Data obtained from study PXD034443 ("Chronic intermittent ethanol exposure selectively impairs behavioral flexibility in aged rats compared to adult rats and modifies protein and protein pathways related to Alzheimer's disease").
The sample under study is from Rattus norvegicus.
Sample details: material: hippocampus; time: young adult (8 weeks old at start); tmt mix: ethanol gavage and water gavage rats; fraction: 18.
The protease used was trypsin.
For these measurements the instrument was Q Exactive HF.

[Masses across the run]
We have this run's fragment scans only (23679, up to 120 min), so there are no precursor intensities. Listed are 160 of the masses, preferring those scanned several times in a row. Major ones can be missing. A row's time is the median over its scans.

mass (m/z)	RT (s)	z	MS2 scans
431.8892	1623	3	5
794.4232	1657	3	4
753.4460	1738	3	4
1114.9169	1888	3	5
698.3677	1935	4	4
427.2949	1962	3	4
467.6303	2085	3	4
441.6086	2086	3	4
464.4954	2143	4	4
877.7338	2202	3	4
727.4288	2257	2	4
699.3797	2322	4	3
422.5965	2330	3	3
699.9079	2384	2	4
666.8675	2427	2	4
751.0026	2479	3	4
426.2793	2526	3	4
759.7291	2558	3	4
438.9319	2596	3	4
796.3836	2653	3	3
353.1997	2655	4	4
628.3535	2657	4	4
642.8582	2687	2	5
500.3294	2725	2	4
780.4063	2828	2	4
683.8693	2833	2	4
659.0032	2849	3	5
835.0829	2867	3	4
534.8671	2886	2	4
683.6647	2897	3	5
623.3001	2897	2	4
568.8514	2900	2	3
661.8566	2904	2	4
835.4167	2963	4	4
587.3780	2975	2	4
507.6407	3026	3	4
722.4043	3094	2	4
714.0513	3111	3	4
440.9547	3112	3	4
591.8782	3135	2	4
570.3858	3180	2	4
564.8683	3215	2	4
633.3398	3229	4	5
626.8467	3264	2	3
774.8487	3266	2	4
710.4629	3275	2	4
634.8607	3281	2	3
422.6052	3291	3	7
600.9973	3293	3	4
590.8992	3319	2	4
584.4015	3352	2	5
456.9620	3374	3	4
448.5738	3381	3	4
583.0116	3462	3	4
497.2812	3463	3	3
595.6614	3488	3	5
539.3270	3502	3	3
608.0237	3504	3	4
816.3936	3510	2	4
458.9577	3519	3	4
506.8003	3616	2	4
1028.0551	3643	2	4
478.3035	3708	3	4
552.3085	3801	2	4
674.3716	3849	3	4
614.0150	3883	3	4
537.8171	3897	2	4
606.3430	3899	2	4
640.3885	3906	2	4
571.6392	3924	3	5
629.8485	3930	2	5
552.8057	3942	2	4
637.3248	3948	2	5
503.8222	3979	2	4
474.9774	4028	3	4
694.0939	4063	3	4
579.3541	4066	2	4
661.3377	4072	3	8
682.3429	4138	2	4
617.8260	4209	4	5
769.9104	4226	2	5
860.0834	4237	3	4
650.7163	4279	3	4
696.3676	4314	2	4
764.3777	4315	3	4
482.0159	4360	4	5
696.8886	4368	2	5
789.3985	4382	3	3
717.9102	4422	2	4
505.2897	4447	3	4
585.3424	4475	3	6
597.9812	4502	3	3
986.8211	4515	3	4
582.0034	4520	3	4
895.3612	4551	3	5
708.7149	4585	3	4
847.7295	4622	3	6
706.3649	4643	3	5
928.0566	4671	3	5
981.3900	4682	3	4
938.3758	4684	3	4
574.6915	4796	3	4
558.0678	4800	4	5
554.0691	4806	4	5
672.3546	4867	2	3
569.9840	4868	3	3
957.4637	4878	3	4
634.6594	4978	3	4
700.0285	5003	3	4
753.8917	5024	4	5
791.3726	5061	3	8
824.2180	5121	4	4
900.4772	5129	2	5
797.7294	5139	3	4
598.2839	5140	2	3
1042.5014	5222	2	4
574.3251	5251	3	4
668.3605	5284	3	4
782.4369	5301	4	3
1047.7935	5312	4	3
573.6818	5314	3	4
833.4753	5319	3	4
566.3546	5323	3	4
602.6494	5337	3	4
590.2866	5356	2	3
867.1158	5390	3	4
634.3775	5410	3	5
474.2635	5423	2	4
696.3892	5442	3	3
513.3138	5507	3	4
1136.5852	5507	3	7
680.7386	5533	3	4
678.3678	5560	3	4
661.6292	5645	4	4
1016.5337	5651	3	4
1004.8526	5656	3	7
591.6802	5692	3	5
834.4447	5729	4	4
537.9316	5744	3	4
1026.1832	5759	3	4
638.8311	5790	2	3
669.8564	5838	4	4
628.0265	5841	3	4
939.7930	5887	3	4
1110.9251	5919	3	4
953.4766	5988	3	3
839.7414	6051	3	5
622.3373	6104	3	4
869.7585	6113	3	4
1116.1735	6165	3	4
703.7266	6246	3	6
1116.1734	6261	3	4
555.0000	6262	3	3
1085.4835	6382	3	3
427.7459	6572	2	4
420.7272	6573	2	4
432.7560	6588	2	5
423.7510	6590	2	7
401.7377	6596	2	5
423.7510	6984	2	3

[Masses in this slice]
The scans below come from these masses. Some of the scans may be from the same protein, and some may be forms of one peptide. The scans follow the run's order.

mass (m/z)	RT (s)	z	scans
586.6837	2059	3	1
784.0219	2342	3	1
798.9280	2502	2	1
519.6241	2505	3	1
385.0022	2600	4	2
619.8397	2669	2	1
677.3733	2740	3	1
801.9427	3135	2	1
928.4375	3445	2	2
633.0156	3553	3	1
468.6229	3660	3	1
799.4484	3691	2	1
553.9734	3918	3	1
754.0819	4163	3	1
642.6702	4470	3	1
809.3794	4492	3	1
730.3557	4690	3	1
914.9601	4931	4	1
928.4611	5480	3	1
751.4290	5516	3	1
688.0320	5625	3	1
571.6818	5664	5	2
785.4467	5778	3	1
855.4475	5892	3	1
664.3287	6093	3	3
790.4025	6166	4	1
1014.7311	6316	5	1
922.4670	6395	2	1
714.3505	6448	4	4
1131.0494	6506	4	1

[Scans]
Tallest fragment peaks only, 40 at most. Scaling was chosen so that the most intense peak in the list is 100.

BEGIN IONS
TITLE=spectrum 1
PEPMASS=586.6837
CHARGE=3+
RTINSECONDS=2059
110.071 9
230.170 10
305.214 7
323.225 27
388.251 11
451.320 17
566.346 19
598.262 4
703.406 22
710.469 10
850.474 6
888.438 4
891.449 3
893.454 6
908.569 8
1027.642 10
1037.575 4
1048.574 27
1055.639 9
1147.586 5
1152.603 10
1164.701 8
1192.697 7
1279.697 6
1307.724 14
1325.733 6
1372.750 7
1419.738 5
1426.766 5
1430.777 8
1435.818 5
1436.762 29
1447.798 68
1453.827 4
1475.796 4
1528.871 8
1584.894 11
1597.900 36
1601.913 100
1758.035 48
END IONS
Ion assignments: -
Top candidate: not identified

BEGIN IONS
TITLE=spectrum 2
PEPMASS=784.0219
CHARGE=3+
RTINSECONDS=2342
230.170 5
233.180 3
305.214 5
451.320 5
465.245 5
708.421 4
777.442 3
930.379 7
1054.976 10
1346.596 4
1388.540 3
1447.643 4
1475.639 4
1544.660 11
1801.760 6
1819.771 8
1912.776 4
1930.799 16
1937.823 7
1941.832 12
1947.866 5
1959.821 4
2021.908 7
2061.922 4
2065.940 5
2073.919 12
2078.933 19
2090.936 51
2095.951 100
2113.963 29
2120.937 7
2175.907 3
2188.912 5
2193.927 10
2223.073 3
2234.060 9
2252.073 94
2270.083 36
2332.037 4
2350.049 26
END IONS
Ion assignments:
2350.049,prec+
1544.660,b10-H3PO4+
930.379,b5+
1801.760,b12-H3PO4+
451.320,y1+
305.214,tag ion
465.245,b1+
708.421,y3+
1346.596,b8+
1475.639,b9+
1447.643,a9+
777.442,y4-H3PO4+
Top candidate: [TMTpro]-C[Carbamidomethyl]MSC[Carbamidomethyl]SPYRES[Phospho]QEK[TMTpro]
ID confidence: probable

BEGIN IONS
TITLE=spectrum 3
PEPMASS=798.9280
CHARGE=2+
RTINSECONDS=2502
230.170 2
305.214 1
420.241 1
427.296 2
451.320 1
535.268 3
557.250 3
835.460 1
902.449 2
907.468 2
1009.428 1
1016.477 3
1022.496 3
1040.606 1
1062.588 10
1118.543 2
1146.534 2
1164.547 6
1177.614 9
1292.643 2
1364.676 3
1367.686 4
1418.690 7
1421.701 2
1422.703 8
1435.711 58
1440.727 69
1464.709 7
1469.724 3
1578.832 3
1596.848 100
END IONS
Ion assignments:
1596.848,prec+
1177.614,y8+
557.250,b2+
1146.534,b8+
1118.543,a8+
1040.606,y7+
451.320,y1+
420.241,b1+
305.214,tag ion
Top candidate: [TMTpro]-DDVQGYAAK[TMTpro] with a sodium ion in place of a proton (+21.982 Da); the site is not settled
ID confidence: possible

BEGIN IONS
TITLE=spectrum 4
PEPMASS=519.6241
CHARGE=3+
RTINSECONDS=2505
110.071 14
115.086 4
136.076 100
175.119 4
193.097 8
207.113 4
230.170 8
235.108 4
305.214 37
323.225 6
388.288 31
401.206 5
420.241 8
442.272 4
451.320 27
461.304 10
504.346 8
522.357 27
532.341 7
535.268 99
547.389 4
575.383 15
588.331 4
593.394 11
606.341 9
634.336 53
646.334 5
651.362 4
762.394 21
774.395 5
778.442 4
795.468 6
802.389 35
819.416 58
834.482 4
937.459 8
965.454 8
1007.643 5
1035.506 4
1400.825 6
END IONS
Ion assignments: -
Top candidate: none found

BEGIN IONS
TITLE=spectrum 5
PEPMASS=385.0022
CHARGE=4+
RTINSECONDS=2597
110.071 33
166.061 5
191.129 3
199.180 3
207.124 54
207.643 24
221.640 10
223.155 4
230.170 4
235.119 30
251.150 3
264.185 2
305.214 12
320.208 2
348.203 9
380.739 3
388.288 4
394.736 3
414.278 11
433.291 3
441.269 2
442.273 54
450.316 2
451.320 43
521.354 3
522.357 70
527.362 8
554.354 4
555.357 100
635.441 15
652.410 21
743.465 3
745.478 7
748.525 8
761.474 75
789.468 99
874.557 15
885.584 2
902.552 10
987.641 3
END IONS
Ion assignments:
555.357,b2+
789.468,b4+
761.474,a4+
522.357,y2+
207.124,int PH-CO
442.273,b1+
451.320,y1+
110.071,immonium H
235.119,int PH
652.410,b3+
874.557,a5+
635.441,y3+
305.214,tag ion
414.278,a1+
221.640,b1++
902.552,b5+
348.203,int LPH
527.362,a2+
748.525,y4+
223.155,int HL-CO
251.150,int HL
885.584,y5+
Top candidate: [TMTpro]-HLPHLIAK[TMTpro]
ID confidence: probable
Close rivals: [TMTpro]-HLPHLLAK[TMTpro] (unlikely)
The sequence fits with Ile and with Leu.

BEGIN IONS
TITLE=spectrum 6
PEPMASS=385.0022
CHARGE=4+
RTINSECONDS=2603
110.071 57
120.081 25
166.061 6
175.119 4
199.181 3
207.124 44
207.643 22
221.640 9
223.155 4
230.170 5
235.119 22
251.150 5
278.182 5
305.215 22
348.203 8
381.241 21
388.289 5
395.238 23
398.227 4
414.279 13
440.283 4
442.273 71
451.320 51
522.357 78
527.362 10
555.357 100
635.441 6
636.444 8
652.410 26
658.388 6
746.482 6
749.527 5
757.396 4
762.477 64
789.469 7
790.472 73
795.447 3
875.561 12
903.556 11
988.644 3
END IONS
Same precursor as scan 5 and at about the same time. Shared peaks include that scan's b1+, b1++, b2+, b3+, b4+, y1+, y2+ and y3+.
Ion assignments:
555.357,b2+
522.357,y2+
442.273,b1+
110.071,immonium H
451.320,y1+
207.124,int PH-CO
652.410,b3+
395.238,b4++
235.119,int PH
305.215,tag ion
414.279,a1+
527.362,a2+
221.640,b1++
348.203,int LPH
789.469,b4+
635.441,y3+
278.182,b2++
251.150,int HL
223.155,int HL-CO
Top candidate: [TMTpro]-HLPHLIAK[TMTpro]
ID confidence: probable
Close rivals: [TMTpro]-HLPHLLAK[TMTpro] (unlikely)
The sequence fits with Ile and with Leu.

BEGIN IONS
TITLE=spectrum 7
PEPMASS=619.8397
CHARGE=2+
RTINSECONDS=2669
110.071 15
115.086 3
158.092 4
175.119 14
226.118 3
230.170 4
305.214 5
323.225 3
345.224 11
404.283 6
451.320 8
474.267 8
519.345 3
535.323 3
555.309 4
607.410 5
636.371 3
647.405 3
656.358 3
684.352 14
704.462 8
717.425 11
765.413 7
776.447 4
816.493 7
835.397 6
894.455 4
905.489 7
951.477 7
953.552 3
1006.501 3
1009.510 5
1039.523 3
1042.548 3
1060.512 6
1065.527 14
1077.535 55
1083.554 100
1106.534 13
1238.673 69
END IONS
Ion assignments:
1238.673,prec+
175.119,y1+
345.224,y3+
474.267,y4+
951.477,b6+
765.413,b4+
835.397,y7+
404.283,b1+
305.214,tag ion
894.455,b5+
158.092,y1-NH3+
535.323,b2+
636.371,b3+
Top candidate: [TMTpro]-VMTEEGLR
ID confidence: confident

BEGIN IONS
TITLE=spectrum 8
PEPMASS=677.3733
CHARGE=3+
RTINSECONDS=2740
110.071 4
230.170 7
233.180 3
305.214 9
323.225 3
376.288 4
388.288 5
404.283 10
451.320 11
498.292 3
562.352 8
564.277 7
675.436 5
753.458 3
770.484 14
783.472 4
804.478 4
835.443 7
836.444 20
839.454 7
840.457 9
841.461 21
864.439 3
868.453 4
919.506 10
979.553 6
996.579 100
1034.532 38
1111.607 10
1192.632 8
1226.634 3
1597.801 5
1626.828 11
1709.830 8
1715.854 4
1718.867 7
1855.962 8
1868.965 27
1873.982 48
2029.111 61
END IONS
Ion assignments:
996.579,y5+
1034.532,b7+
770.484,y3+
451.320,y1+
1626.828,y11+
1111.607,y6+
919.506,b6+
404.283,b1+
305.214,tag ion
562.352,b3+
979.553,y5-NH3+
675.436,b4+
376.288,a1+
804.478,b5+
1226.634,y7+
753.458,y3-NH3+
Top candidate: [TMTpro]-VGTIEDDPEYRK[TMTpro]
ID confidence: confident

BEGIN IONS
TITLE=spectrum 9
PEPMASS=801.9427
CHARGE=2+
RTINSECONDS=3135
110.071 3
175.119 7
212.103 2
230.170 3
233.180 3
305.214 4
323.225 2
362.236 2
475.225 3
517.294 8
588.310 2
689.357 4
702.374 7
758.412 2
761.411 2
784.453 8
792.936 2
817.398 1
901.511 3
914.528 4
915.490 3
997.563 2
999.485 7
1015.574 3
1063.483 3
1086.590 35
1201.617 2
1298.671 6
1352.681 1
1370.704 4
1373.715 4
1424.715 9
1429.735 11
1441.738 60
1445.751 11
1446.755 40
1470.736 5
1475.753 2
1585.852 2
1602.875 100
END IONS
Ion assignments:
1602.875,prec+
1086.590,y10+
517.294,b2+
702.374,b4+
175.119,y1+
914.528,b6+
305.214,tag ion
689.357,y6+
901.511,y8+
475.225,y4+
1015.574,b7+
997.563,b7-H2O+
1201.617,y11+
792.936,prec-H2O++
588.310,y5+
Top candidate: [TMTpro]-PDGQVITIGNER
ID confidence: confident

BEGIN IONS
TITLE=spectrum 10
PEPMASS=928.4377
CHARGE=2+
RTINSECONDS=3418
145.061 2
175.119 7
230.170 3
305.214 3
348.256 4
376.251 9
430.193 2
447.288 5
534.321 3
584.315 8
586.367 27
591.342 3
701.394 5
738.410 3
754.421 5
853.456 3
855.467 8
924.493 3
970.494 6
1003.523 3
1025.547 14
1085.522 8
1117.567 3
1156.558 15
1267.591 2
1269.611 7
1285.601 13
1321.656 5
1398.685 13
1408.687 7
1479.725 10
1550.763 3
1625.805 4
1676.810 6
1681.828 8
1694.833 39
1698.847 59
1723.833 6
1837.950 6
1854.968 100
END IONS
Ion assignments:
1156.558,y12+
1285.601,y13+
1398.685,y14+
855.467,y9+
584.315,y6+
1085.522,y11+
175.119,y1+
970.494,y10+
754.421,y8+
1267.591,y13-H2O+
Top candidate: DADGVLEADDTGIAPGSPR
ID confidence: confident

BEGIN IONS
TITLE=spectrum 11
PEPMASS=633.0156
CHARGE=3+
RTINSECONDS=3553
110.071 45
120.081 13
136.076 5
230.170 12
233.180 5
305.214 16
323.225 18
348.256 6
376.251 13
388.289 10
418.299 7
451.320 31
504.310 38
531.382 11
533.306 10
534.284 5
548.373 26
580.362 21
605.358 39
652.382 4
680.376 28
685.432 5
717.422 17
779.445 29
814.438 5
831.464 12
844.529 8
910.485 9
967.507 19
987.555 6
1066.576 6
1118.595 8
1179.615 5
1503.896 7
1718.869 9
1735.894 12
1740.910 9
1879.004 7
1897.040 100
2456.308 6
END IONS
Ion assignments:
1897.040,prec+
110.071,immonium H
451.320,y1+
779.445,b4+
680.376,b3+
580.362,y2+
967.507,b6+
717.422,y3+
305.214,tag ion
120.081,immonium F
831.464,y4+
533.306,b2+
910.485,b5+
1118.595,y7+
1066.576,b7+
987.555,y6+
814.438,y4-NH3+
652.382,a3+
Top candidate: [TMTpro]-PMFVMGVNHEK[TMTpro]
ID confidence: confident

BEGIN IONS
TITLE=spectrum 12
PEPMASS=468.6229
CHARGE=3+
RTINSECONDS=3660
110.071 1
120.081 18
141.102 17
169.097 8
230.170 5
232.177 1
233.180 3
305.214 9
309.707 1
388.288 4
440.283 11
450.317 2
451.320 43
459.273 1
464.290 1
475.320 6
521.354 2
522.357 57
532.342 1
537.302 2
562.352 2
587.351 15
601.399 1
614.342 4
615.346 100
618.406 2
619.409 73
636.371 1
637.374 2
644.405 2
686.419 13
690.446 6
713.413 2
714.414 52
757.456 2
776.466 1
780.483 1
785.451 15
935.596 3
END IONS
Ion assignments:
615.346,b2+
619.409,y3+
522.357,y2+
714.414,b3+
451.320,y1+
120.081,immonium F
141.102,int AP-CO
587.351,a2+
785.451,b4+
686.419,a3+
440.283,a1+
305.214,tag ion
169.097,int AP
690.446,y4+
757.456,a4+
601.399,y3-H2O+
Top candidate: [TMTpro]-YFVAPAK[TMTpro]
ID confidence: confident

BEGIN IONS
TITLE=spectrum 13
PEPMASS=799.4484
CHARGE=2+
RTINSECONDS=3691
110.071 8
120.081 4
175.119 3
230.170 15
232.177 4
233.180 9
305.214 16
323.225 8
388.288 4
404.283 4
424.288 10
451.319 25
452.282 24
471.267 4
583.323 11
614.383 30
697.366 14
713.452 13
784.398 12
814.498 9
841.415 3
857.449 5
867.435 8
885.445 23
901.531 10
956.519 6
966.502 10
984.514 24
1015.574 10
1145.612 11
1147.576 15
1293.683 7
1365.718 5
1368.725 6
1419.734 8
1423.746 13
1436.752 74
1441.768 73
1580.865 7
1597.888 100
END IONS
Ion assignments:
1597.888,prec+
614.383,y2+
451.319,y1+
984.514,b6+
452.282,b1+
885.445,b5+
305.214,tag ion
1147.576,b7+
697.366,b3+
713.452,y3+
784.398,b4+
583.323,b2+
1015.574,y6+
901.531,y5+
966.502,b6-H2O+
424.288,a1+
814.498,y4+
867.435,b5-H2O+
956.519,a6+
857.449,a5+
120.081,immonium F
Top candidate: [TMTpro]-FMNSTVYK[TMTpro]
ID confidence: confident

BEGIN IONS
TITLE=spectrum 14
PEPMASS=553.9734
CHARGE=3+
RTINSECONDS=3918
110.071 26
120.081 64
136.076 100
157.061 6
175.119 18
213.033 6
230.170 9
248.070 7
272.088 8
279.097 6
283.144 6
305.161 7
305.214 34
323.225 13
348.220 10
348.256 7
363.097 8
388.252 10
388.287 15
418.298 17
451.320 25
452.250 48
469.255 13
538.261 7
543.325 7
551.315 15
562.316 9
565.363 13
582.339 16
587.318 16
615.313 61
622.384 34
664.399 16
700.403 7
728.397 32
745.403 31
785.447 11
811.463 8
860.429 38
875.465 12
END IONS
Ion assignments:
136.076,immonium Y
120.081,immonium F
615.313,b2+
452.250,b1+
622.384,y3+
305.214,tag ion
728.397,b3+
451.320,y1+
587.318,a2+
664.399,b3-CH4SO+
551.315,b2-CH4SO+
565.363,y2+
875.465,b4+
785.447,y4+
811.463,b4-CH4SO+
700.403,a3+
Top candidate: [TMTpro]-M[Oxidation]YLFYGNK[TMTpro]
ID confidence: confident

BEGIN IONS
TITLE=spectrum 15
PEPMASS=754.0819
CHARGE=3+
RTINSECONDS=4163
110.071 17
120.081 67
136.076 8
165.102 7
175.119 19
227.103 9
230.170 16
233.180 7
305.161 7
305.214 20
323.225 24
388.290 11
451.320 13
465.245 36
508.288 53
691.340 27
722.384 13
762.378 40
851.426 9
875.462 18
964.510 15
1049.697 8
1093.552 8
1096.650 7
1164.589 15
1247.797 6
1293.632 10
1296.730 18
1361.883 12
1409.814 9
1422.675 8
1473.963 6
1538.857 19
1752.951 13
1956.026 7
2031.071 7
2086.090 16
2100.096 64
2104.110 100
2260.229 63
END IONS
Ion assignments:
120.081,immonium F
2260.229,prec+
508.288,y4+
305.214,tag ion
1538.857,b8+
175.119,y1+
1296.730,b6+
964.510,y8+
1164.589,y10+
722.384,y6+
1752.951,b10+
1293.632,y11+
1409.814,b7+
851.426,y7+
1093.552,y9+
1422.675,y12+
305.161,y2-NH3+
1096.650,b4+
Top candidate: [TMTpro]-TK[TMTpro]EEAELEVN[Deamidated]SVFR
ID confidence: confident

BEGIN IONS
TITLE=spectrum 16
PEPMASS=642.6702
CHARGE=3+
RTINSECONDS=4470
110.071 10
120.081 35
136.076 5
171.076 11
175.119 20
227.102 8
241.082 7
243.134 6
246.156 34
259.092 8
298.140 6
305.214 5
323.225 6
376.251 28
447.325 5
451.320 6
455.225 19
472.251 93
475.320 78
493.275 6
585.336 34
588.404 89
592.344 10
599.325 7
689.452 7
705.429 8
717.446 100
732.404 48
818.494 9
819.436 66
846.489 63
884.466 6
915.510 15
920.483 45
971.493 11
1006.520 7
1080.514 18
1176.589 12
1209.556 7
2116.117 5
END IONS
Ion assignments:
717.446,b4+
472.251,y4+
588.404,b3+
475.320,b2+
819.436,y7+
846.489,b5+
732.404,y6+
920.483,y8+
120.081,immonium F
246.156,y2+
585.336,y5+
376.251,b1+
175.119,y1+
455.225,y4-NH3+
1080.514,y9+
1176.589,b8-H2O+
818.494,a5+
259.092,int EE
227.102,int PE
1006.520,b6+
241.082,int EE-H2O
689.452,a4+
1209.556,y10+
243.134,int LE
298.140,int PEA
305.214,tag ion
447.325,a2+
Top candidate: [TMTpro]-AVLEEC[Carbamidomethyl]TSFIPEAR
ID confidence: confident

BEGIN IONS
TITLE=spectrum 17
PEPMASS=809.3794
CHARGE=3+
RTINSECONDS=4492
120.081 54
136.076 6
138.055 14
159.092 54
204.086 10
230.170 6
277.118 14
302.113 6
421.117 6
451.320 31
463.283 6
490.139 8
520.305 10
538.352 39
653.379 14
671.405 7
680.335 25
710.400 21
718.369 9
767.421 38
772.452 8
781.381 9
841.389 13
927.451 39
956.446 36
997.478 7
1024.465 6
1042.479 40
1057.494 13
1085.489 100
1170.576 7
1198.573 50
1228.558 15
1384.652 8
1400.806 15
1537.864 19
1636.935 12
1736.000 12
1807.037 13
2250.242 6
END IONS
Ion assignments:
1085.489,b7+
120.081,immonium F
159.092,immonium W
1198.573,b8+
1042.479,y7+
538.352,y2+
927.451,y6+
767.421,y5+
956.446,b6+
451.320,y1+
680.335,b4+
710.400,y4+
1228.558,y8+
653.379,y3+
277.118,int EF
1057.494,a7+
520.305,b3+
1384.652,b9+
1170.576,a8+
302.113,int WD
1024.465,y7-H2O+
463.283,b2+
Top candidate: [TMTpro]-GTGC[Carbamidomethyl]EFELWDC[Carbamidomethyl]GGDSK[TMTpro]
ID confidence: confident

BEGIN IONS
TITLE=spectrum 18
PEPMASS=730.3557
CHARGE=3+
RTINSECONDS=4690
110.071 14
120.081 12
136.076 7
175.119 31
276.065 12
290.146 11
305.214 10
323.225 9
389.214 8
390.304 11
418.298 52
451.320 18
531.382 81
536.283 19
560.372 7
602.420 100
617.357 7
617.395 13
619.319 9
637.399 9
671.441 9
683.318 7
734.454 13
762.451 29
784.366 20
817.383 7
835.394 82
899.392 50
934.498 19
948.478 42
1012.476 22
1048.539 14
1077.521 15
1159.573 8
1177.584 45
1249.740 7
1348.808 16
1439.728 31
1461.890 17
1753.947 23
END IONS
Ion assignments:
602.420,b3+
835.394,y7-CH4SO+
531.382,b2+
418.298,b1+
899.392,y7+
1177.584,b8+
948.478,y8-CH4SO+
175.119,y1+
762.451,b4+
1012.476,y8+
784.366,y6+
536.283,y4+
934.498,b6+
1077.521,y9-CH4SO+
1048.539,b7+
734.454,a4+
120.081,immonium F
276.065,int C[Carbamidomethyl]D
290.146,y2+
390.304,a1+
305.214,tag ion
619.319,y5-CH4SO+
389.214,y3+
1159.573,b8-H2O+
683.318,y5+
Top candidate: [TMTpro]-LLAC[Carbamidomethyl]DGNEIDTM[Oxidation]FVDR
ID confidence: confident

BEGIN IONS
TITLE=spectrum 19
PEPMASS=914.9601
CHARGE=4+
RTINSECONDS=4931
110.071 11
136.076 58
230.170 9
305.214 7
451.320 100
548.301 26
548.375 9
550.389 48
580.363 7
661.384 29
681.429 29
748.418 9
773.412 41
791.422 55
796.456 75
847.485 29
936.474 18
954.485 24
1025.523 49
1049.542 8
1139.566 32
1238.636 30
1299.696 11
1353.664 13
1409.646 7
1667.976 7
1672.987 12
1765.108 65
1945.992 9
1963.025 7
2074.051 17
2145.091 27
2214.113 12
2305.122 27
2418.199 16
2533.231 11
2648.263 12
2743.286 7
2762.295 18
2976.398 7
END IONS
Ion assignments: -
Top candidate: not identified

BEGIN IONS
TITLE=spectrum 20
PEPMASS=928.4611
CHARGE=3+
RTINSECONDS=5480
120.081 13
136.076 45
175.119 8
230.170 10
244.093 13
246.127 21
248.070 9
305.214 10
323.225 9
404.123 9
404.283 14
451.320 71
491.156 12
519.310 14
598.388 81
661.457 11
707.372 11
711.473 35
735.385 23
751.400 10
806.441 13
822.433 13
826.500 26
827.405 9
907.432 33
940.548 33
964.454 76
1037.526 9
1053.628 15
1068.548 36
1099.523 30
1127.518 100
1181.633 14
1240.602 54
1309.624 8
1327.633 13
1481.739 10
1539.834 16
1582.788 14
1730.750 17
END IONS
Ion assignments:
1127.518,b8+
598.388,y2+
964.454,b7+
451.320,y1+
1240.602,b9+
136.076,immonium Y
711.473,y3+
940.548,y5+
907.432,b6+
1099.523,a8+
826.500,y4+
735.385,b4+
1730.750,b13+
1053.628,y6+
404.283,b1+
519.310,b2+
120.081,immonium F
1327.633,b10+
244.093,int NE
491.156,int SC[Carbamidomethyl]NE
305.214,tag ion
404.123,int C[Carbamidomethyl]NE
248.070,int SC[Carbamidomethyl]
1309.624,b10-H2O+
Top candidate: [TMTpro]-VDTDGN[Deamidated]GYISC[Carbamidomethyl]NELNDLFK[TMTpro]
ID confidence: confident

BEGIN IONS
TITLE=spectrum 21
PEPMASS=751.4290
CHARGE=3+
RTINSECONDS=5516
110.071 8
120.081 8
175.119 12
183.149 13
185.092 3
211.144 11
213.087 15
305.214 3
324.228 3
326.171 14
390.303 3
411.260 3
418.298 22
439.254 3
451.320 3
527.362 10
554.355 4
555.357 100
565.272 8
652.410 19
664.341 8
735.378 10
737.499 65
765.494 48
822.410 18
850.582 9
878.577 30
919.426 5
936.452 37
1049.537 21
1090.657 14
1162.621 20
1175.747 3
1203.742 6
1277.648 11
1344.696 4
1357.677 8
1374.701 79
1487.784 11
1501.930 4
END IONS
Ion assignments:
555.357,b2+
1374.701,y12+
737.499,a4+
765.494,b4+
936.452,y8+
878.577,b5+
418.298,b1+
1049.537,y9+
1162.621,y10+
652.410,b3+
822.410,y7+
213.087,int PD
326.171,int LPD
1090.657,b7+
183.149,int PL-CO
175.119,y1+
1277.648,y11+
211.144,int PL
1487.784,y13+
735.378,y6+
527.362,a2+
850.582,a5+
110.071,immonium H
565.272,y4+
664.341,y5+
120.081,immonium F
1357.677,y12-NH3+
1203.742,b8+
919.426,y8-NH3+
390.303,a1+
439.254,int LLPD
324.228,int PLL
1175.747,a8+
185.092,int PD-CO
305.214,tag ion
Top candidate: [TMTpro]-LHPLLPDLLNSAVFQDR
ID confidence: confident

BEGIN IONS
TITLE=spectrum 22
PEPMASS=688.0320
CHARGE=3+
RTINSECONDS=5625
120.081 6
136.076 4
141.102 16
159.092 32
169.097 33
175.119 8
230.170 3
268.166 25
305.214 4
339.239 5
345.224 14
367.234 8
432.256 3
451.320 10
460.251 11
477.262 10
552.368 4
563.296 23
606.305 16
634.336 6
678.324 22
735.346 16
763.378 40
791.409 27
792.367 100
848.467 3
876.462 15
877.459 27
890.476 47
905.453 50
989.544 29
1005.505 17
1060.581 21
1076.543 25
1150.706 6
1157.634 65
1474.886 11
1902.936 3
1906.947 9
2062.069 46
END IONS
Ion assignments:
792.367,b5+
1157.634,y11+
905.453,b6+
890.476,y8+
2062.069,prec+
169.097,int PA
989.544,y9+
791.409,y7+
877.459,a6+
268.166,int GIP
563.296,y5+
678.324,y6+
1060.581,y10+
141.102,int PA-CO
735.346,b4+
606.305,b3+
345.224,y3+
477.262,b2+
175.119,y1+
367.234,int PAVV
305.214,tag ion
432.256,y4+
Top candidate: [TMTpro]-GDEEGIPAVVIDMSGLR
ID confidence: confident

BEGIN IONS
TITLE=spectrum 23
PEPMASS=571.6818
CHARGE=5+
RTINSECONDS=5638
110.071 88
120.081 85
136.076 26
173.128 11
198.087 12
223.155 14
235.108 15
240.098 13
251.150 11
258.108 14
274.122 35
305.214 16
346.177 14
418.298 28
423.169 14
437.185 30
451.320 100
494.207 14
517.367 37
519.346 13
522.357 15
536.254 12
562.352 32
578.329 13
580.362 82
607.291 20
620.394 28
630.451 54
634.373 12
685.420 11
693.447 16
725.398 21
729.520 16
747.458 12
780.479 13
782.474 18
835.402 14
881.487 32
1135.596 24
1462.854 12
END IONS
Ion assignments:
451.320,y1+
120.081,immonium F
580.362,y2+
274.122,b2+
562.352,y2-H2O+
437.185,b3+
136.076,immonium Y
607.291,b5+
693.447,y3+
305.214,tag ion
258.108,int EQ
423.169,int C[Carbamidomethyl]YV
835.402,b7+
494.207,int C[Carbamidomethyl]YVA
240.098,int EQ-H2O
780.479,y4+
536.254,b4+
Top candidate: LC[Carbamidomethyl]YVALDFEQEMATAASSSSLEK[TMTpro]
ID confidence: probable

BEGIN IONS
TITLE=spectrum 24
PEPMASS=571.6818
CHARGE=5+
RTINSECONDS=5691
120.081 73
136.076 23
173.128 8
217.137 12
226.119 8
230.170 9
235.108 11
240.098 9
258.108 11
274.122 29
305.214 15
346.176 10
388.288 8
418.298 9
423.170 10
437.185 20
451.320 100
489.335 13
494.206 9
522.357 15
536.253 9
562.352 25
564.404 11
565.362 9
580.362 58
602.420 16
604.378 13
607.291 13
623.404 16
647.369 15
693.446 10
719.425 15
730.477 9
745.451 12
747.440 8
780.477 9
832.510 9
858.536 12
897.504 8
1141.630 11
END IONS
The same precursor as scan 23. Recurring here: scan 23's b2+, b3+, b4+, b5+, y1+, y2+, y3+ and y4+.
Ion assignments:
451.320,y1+
120.081,immonium F
580.362,y2+
274.122,b2+
562.352,y2-H2O+
136.076,immonium Y
437.185,b3+
305.214,tag ion
607.291,b5+
258.108,int EQ
423.170,int C[Carbamidomethyl]YV
693.446,y3+
780.477,y4+
240.098,int EQ-H2O
536.253,b4+
494.206,int C[Carbamidomethyl]YVA
Top candidate: LC[Carbamidomethyl]YVALDFEQEMATAASSSSLEK[TMTpro]
ID confidence: probable

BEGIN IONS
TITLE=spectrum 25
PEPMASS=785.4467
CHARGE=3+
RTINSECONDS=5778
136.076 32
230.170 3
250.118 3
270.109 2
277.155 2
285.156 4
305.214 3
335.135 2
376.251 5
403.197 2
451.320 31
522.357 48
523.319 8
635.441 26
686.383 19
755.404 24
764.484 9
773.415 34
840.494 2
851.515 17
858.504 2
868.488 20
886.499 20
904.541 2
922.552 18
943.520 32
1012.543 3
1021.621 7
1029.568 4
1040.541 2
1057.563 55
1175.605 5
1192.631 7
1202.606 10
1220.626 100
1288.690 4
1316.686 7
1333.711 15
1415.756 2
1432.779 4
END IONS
Ion assignments:
1220.626,b8+
1057.563,b7+
522.357,y2+
773.415,b4+
136.076,immonium Y
943.520,b6+
451.320,y1+
635.441,y3+
755.404,b4-H2O+
886.499,b5+
868.488,b5-H2O+
686.383,b3+
922.552,y6+
851.515,y5+
1333.711,b9+
1202.606,b8-H2O+
764.484,y4+
523.319,b2+
1021.621,y7+
1192.631,a8+
1316.686,b9-NH3+
376.251,b1+
1029.568,a7+
1432.779,b10+
285.156,int LGN
305.214,tag ion
335.135,int GNY
1040.541,b7-NH3+
858.504,a5+
1415.756,b10-NH3+
904.541,y6-H2O+
277.155,int YL
Top candidate: [TMTpro]-AFYSLGNYLVASEIAK[TMTpro]
ID confidence: confident

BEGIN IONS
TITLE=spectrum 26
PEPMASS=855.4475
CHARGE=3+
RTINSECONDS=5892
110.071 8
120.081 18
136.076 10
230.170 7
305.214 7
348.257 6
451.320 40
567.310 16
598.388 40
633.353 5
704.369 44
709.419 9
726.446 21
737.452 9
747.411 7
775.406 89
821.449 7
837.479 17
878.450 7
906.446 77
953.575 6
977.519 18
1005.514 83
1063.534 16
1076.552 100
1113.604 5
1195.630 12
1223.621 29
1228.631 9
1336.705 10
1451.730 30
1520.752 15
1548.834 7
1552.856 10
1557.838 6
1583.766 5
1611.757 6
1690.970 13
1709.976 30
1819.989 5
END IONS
Ion assignments:
1076.552,b7+
775.406,b4+
1005.514,b6+
906.446,b5+
704.369,b3+
451.320,y1+
598.388,y2+
1451.730,b10+
1223.621,b8+
726.446,y3+
120.081,immonium F
977.519,a6+
837.479,y4-NH3+
567.310,b2+
1195.630,a8+
1336.705,b9+
1228.631,y7+
709.419,y3-NH3+
110.071,immonium H
878.450,a5+
305.214,tag ion
747.411,a4+
953.575,y5+
1611.757,b11+
1113.604,y6+
1583.766,a11+
Top candidate: [TMTpro]-FDHAMVAFLDC[Carbamidomethyl]VQQFK[TMTpro]
ID confidence: confident

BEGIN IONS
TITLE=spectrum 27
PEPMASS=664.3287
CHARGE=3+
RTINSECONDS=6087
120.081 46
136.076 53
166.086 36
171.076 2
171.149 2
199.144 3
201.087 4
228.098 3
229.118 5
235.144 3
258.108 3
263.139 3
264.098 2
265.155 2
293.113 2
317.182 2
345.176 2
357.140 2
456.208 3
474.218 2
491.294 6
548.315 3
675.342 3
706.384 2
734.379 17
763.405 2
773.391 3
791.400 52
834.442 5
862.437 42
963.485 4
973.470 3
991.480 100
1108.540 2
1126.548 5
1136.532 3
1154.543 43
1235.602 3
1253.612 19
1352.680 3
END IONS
Ion assignments:
991.480,b7+
136.076,immonium Y
791.400,b5+
120.081,immonium F
1154.543,b8+
862.437,b6+
166.086,y1+
1253.612,b9+
734.379,b4+
491.294,b1+
229.118,int VE
834.442,a6+
1126.548,a8+
201.087,int AE
963.485,a7+
1352.680,b10+
773.391,b5-H2O+
973.470,b7-H2O+
263.139,int YV
548.315,b2+
1136.532,b8-H2O+
235.144,int YV-CO
199.144,int VV
258.108,int GAE
1235.602,b9-H2O+
265.155,y2+
171.149,int VV-CO
345.176,int STGV
293.113,int EY
763.405,a5+
706.384,a4+
Top candidate: [TMTpro]-WGDAGAEYVVESTGVF
ID confidence: confident

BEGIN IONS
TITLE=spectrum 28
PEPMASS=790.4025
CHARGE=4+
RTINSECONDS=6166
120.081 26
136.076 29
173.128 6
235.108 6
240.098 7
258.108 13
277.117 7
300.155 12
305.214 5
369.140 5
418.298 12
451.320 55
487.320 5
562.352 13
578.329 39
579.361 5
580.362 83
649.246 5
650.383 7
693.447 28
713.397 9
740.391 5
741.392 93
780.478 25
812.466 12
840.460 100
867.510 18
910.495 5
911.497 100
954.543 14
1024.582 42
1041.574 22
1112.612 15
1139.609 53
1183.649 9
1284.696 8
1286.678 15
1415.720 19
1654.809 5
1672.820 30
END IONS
Against scan 23, this peptide measures about 304.21 Da heavier. Shared peaks include that scan's y1+, y2+, y3+ and y4+. Moved by the same mass: that scan's b2+ to 578.329, b3+ to 741.392, b4+ to 840.460, b5+ to 911.497, b7+ to 1139.609.
Ion assignments:
911.497,b5+
840.460,b4+
741.392,b3+
580.362,y2+
451.320,y1+
1139.609,b7+
1024.582,b6+
578.329,b2+
1672.820,b11+
136.076,immonium Y
693.447,y3+
120.081,immonium F
780.478,y4+
1041.574,y7+
1415.720,b9+
867.510,y5+
1112.612,y8+
1286.678,b8+
954.543,y6+
258.108,int EQ
562.352,y2-H2O+
812.466,a4+
418.298,b1+
300.155,int ALD
713.397,a3+
1183.649,y9+
1284.696,y10+
240.098,int EQ-H2O
277.117,int FE
1654.809,b11-H2O+
305.214,tag ion
Top candidate: [TMTpro]-LC[Carbamidomethyl]YVALDFEQEMATAASSSSLEK[TMTpro]
ID confidence: confident

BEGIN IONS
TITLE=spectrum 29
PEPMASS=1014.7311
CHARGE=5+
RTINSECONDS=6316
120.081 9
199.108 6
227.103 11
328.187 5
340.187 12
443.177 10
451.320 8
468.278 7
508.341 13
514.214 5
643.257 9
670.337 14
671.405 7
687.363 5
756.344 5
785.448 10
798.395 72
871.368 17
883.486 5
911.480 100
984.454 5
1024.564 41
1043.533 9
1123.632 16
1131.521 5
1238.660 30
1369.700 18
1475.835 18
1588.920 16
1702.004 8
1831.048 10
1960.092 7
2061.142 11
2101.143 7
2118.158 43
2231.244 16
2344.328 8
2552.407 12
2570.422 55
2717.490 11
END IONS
Ion assignments:
911.480,b5+
798.395,b4+
2570.422,y17+
2118.158,y13+
1024.564,b6+
1238.660,b8+
1475.835,y7+
1369.700,b9+
1588.920,y8+
1123.632,b7+
2231.244,y14+
670.337,b3+
508.341,y2+
2552.407,y17-H2O+
340.187,int PEL
2717.490,y18+
2061.142,y12+
227.103,int PE
443.177,int PTED
785.448,y4+
1831.048,y10+
1043.533,y6+
643.257,int PTEDAE
120.081,immonium F
1702.004,y9+
2344.328,y15+
451.320,y1+
671.405,y3+
2101.143,y13-NH3+
1960.092,y11+
468.278,b1+
199.108,int PT
883.486,a5+
328.187,int IVD
514.214,int PTEDA
Top candidate: [TMTpro]-YSDQLIVDMPTEDAELDLFPELIGTEEIIK[TMTpro]EENYGK[TMTpro]
ID confidence: confident

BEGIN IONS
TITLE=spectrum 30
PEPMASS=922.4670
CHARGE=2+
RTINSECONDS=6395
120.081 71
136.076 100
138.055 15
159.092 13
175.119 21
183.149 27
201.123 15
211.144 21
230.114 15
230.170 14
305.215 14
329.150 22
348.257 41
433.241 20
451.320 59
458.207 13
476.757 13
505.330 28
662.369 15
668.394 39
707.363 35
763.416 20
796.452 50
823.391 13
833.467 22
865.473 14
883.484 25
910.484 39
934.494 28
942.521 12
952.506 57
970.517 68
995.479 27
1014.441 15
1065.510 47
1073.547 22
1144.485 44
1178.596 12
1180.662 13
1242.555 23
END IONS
Ion assignments:
136.076,immonium Y
120.081,immonium F
970.517,b6+
952.506,b6-H2O+
796.452,b4+
668.394,b3+
505.330,b2+
183.149,int PL-CO
883.484,b5+
329.150,y2+
211.144,int PL
305.215,tag ion
865.473,b5-H2O+
1180.662,b8+
942.521,a6+
Top candidate: [TMTpro]-SLYQSSPLFGMYF
ID confidence: possible
Close rivals: [TMTpro]-SIYQSSPLFGMYF (possible)
The sequence fits with Ile and with Leu.

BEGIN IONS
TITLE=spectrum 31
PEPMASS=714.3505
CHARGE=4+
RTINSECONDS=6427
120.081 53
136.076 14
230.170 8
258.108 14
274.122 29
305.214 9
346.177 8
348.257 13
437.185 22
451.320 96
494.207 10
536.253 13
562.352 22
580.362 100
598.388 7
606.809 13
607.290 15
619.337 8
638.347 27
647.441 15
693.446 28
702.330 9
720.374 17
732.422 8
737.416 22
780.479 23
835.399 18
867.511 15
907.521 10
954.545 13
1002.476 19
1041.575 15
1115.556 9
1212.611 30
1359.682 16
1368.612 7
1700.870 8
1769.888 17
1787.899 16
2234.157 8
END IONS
The same neutral mass as scan 23, at another charge, but 13 min later. Recurring here: scan 23's b3+, b4+, b5+, b7+, y1+, y2+, y3+ and y4+.
Ion assignments:
580.362,y2+
451.320,y1+
120.081,immonium F
274.122,b2+
693.446,y3+
780.479,y4+
562.352,y2-H2O+
437.185,b3+
835.399,b7+
720.374,b6+
607.290,b5+
1041.575,y7+
867.511,y5+
136.076,immonium Y
258.108,int EQ
536.253,b4+
954.545,y6+
494.207,int C[Carbamidomethyl]YVA
1115.556,y18-H2O++
305.214,tag ion
1368.612,b11+
Top candidate: LC[Carbamidomethyl]YVALDFEQEMATAASSSSLEK[TMTpro]
ID confidence: confident

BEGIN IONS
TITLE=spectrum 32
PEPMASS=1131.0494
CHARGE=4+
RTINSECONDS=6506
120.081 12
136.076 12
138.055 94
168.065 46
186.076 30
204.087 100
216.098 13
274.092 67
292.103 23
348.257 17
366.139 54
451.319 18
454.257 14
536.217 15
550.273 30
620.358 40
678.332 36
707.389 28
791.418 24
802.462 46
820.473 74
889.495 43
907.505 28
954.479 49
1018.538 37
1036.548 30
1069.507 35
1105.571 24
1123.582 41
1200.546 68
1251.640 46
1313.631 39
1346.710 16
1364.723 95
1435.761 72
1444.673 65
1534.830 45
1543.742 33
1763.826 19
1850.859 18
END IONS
Ion assignments:
1364.723,b10+
820.473,b5+
1435.761,b11+
1200.546,y9+
1444.673,y11+
954.479,y7+
802.462,b5-H2O+
1251.640,b9+
1534.830,b12+
889.495,b6-H2O+
1123.582,b8+
620.358,b3+
1313.631,y10+
1018.538,b7-H2O+
678.332,y5+
1069.507,y8+
1543.742,y12+
1036.548,b7+
550.273,y4+
707.389,b4+
907.505,b6+
1105.571,b8-H2O+
791.418,y6+
1763.826,y14+
1850.859,y15+
1346.710,b10-H2O+
536.217,int VFC[Carbamidomethyl]E
216.098,int SQ
136.076,immonium Y
120.081,immonium F
Top candidate: [TMTpro]-DTVSISESQLAVFC[Carbamidomethyl]EVLTMQQSGYVMLMDYLQNNFR
ID confidence: confident

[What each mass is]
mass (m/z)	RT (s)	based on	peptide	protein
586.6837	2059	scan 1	unknown	-
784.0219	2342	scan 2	[TMTpro]-C[Carbamidomethyl]MSC[Carbamidomethyl]SPYRES[Phospho]QEK[TMTpro]	Ptprz1
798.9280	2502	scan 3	[TMTpro]-DDVQGYAAK[TMTpro] plus a sodium ion in place of a proton (+21.982 Da), site not determined (only a guess)	Ap2a2, if the peptide is right
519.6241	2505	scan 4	unknown	-
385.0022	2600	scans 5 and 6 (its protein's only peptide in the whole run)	[TMTpro]-HLPHLIAK[TMTpro]	Kbtbd3 (rests on one peptide)
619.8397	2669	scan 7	[TMTpro]-VMTEEGLR	Abhd16a
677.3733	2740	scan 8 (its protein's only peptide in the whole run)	[TMTpro]-VGTIEDDPEYRK[TMTpro]	Upf3b (rests on one peptide)
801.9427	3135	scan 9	[TMTpro]-PDGQVITIGNER	Actg1 (or a close relative)
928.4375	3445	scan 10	DADGVLEADDTGIAPGSPR	Ptprz1
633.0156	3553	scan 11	[TMTpro]-PMFVMGVNHEK[TMTpro]	Gapdh
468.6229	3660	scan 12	[TMTpro]-YFVAPAK[TMTpro]	Lamc1
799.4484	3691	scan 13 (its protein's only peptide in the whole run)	[TMTpro]-FMNSTVYK[TMTpro]	Rgs20 (rests on one peptide)
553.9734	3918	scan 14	[TMTpro]-M[Oxidation]YLFYGNK[TMTpro]	a variant or close relative of Ap2a2
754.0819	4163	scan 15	[TMTpro]-TK[TMTpro]EEAELEVN[Deamidated]SVFR	Cmpk2
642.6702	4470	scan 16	[TMTpro]-AVLEEC[Carbamidomethyl]TSFIPEAR	Cmpk2
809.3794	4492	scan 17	[TMTpro]-GTGC[Carbamidomethyl]EFELWDC[Carbamidomethyl]GGDSK[TMTpro]	Ift22
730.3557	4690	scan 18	[TMTpro]-LLAC[Carbamidomethyl]DGNEIDTM[Oxidation]FVDR	Abhd16a
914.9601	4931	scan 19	unknown	-
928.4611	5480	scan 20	[TMTpro]-VDTDGN[Deamidated]GYISC[Carbamidomethyl]NELNDLFK[TMTpro]	Lcp1
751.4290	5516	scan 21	[TMTpro]-LHPLLPDLLNSAVFQDR	Cmpk2
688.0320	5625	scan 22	[TMTpro]-GDEEGIPAVVIDMSGLR	Lcp1
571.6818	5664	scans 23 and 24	LC[Carbamidomethyl]YVALDFEQEMATAASSSSLEK[TMTpro]	Actg1 (or a close relative)
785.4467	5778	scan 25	[TMTpro]-AFYSLGNYLVASEIAK[TMTpro]	Cmpk2
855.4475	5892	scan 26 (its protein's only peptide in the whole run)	[TMTpro]-FDHAMVAFLDC[Carbamidomethyl]VQQFK[TMTpro]	Becn1 (rests on one peptide)
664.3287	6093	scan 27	[TMTpro]-WGDAGAEYVVESTGVF	Gapdh
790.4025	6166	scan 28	[TMTpro]-LC[Carbamidomethyl]YVALDFEQEMATAASSSSLEK[TMTpro]	Actg1 (or a close relative)
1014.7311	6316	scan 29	[TMTpro]-YSDQLIVDMPTEDAELDLFPELIGTEEIIK[TMTpro]EENYGK[TMTpro]	Ptprz1
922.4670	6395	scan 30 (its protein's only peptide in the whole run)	[TMTpro]-SLYQSSPLFGMYF (I or L uncertain)	Mtarc2 (rests on one peptide)
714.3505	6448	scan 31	LC[Carbamidomethyl]YVALDFEQEMATAASSSSLEK[TMTpro]	Actg1 (or a close relative)
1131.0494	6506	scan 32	[TMTpro]-DTVSISESQLAVFC[Carbamidomethyl]EVLTMQQSGYVMLMDYLQNNFR	Ptprz1

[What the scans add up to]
- Scans 2, 10, 29 and 32: 4 peptides of Receptor-type tyrosine-protein phosphatase zeta (Ptprz1, Q62656). These scans cover residues 251-286, 400-435, 1448-1460 and 1578-1596 of its 2316 residues.
- Scans 7 and 18: 2 peptides of Phosphatidylserine lipase ABHD16A (Abhd16a, Q6MG55). These scans cover residues 255-270 and 461-468 of its 558 residues.
- Scans 9, 23, 24, 28 and 31: 2 peptides of Actin, cytoplasmic 2 (Actg1, P63259). These scans cover residues 216-238 and 243-254 of its 375 residues. Each could also come from a close relative.
- Scans 11 and 27: 2 peptides of Glyceraldehyde-3-phosphate dehydrogenase (Gapdh, P04797). These scans cover residues 85-100 and 127-137 of its 333 residues.
- Scans 15, 16, 21 and 25: 4 peptides of UMP-CMP kinase 2, mitochondrial (Cmpk2, D3ZC63). These scans cover residues 200-216, 221-234, 305-320 and 394-407 of its 447 residues.
- Scans 20 and 22: 2 peptides of Lymphocyte cytosolic protein 1 (Lcp1, A0A8I6G984). These scans cover residues 113-131 and 402-418 of its 719 residues.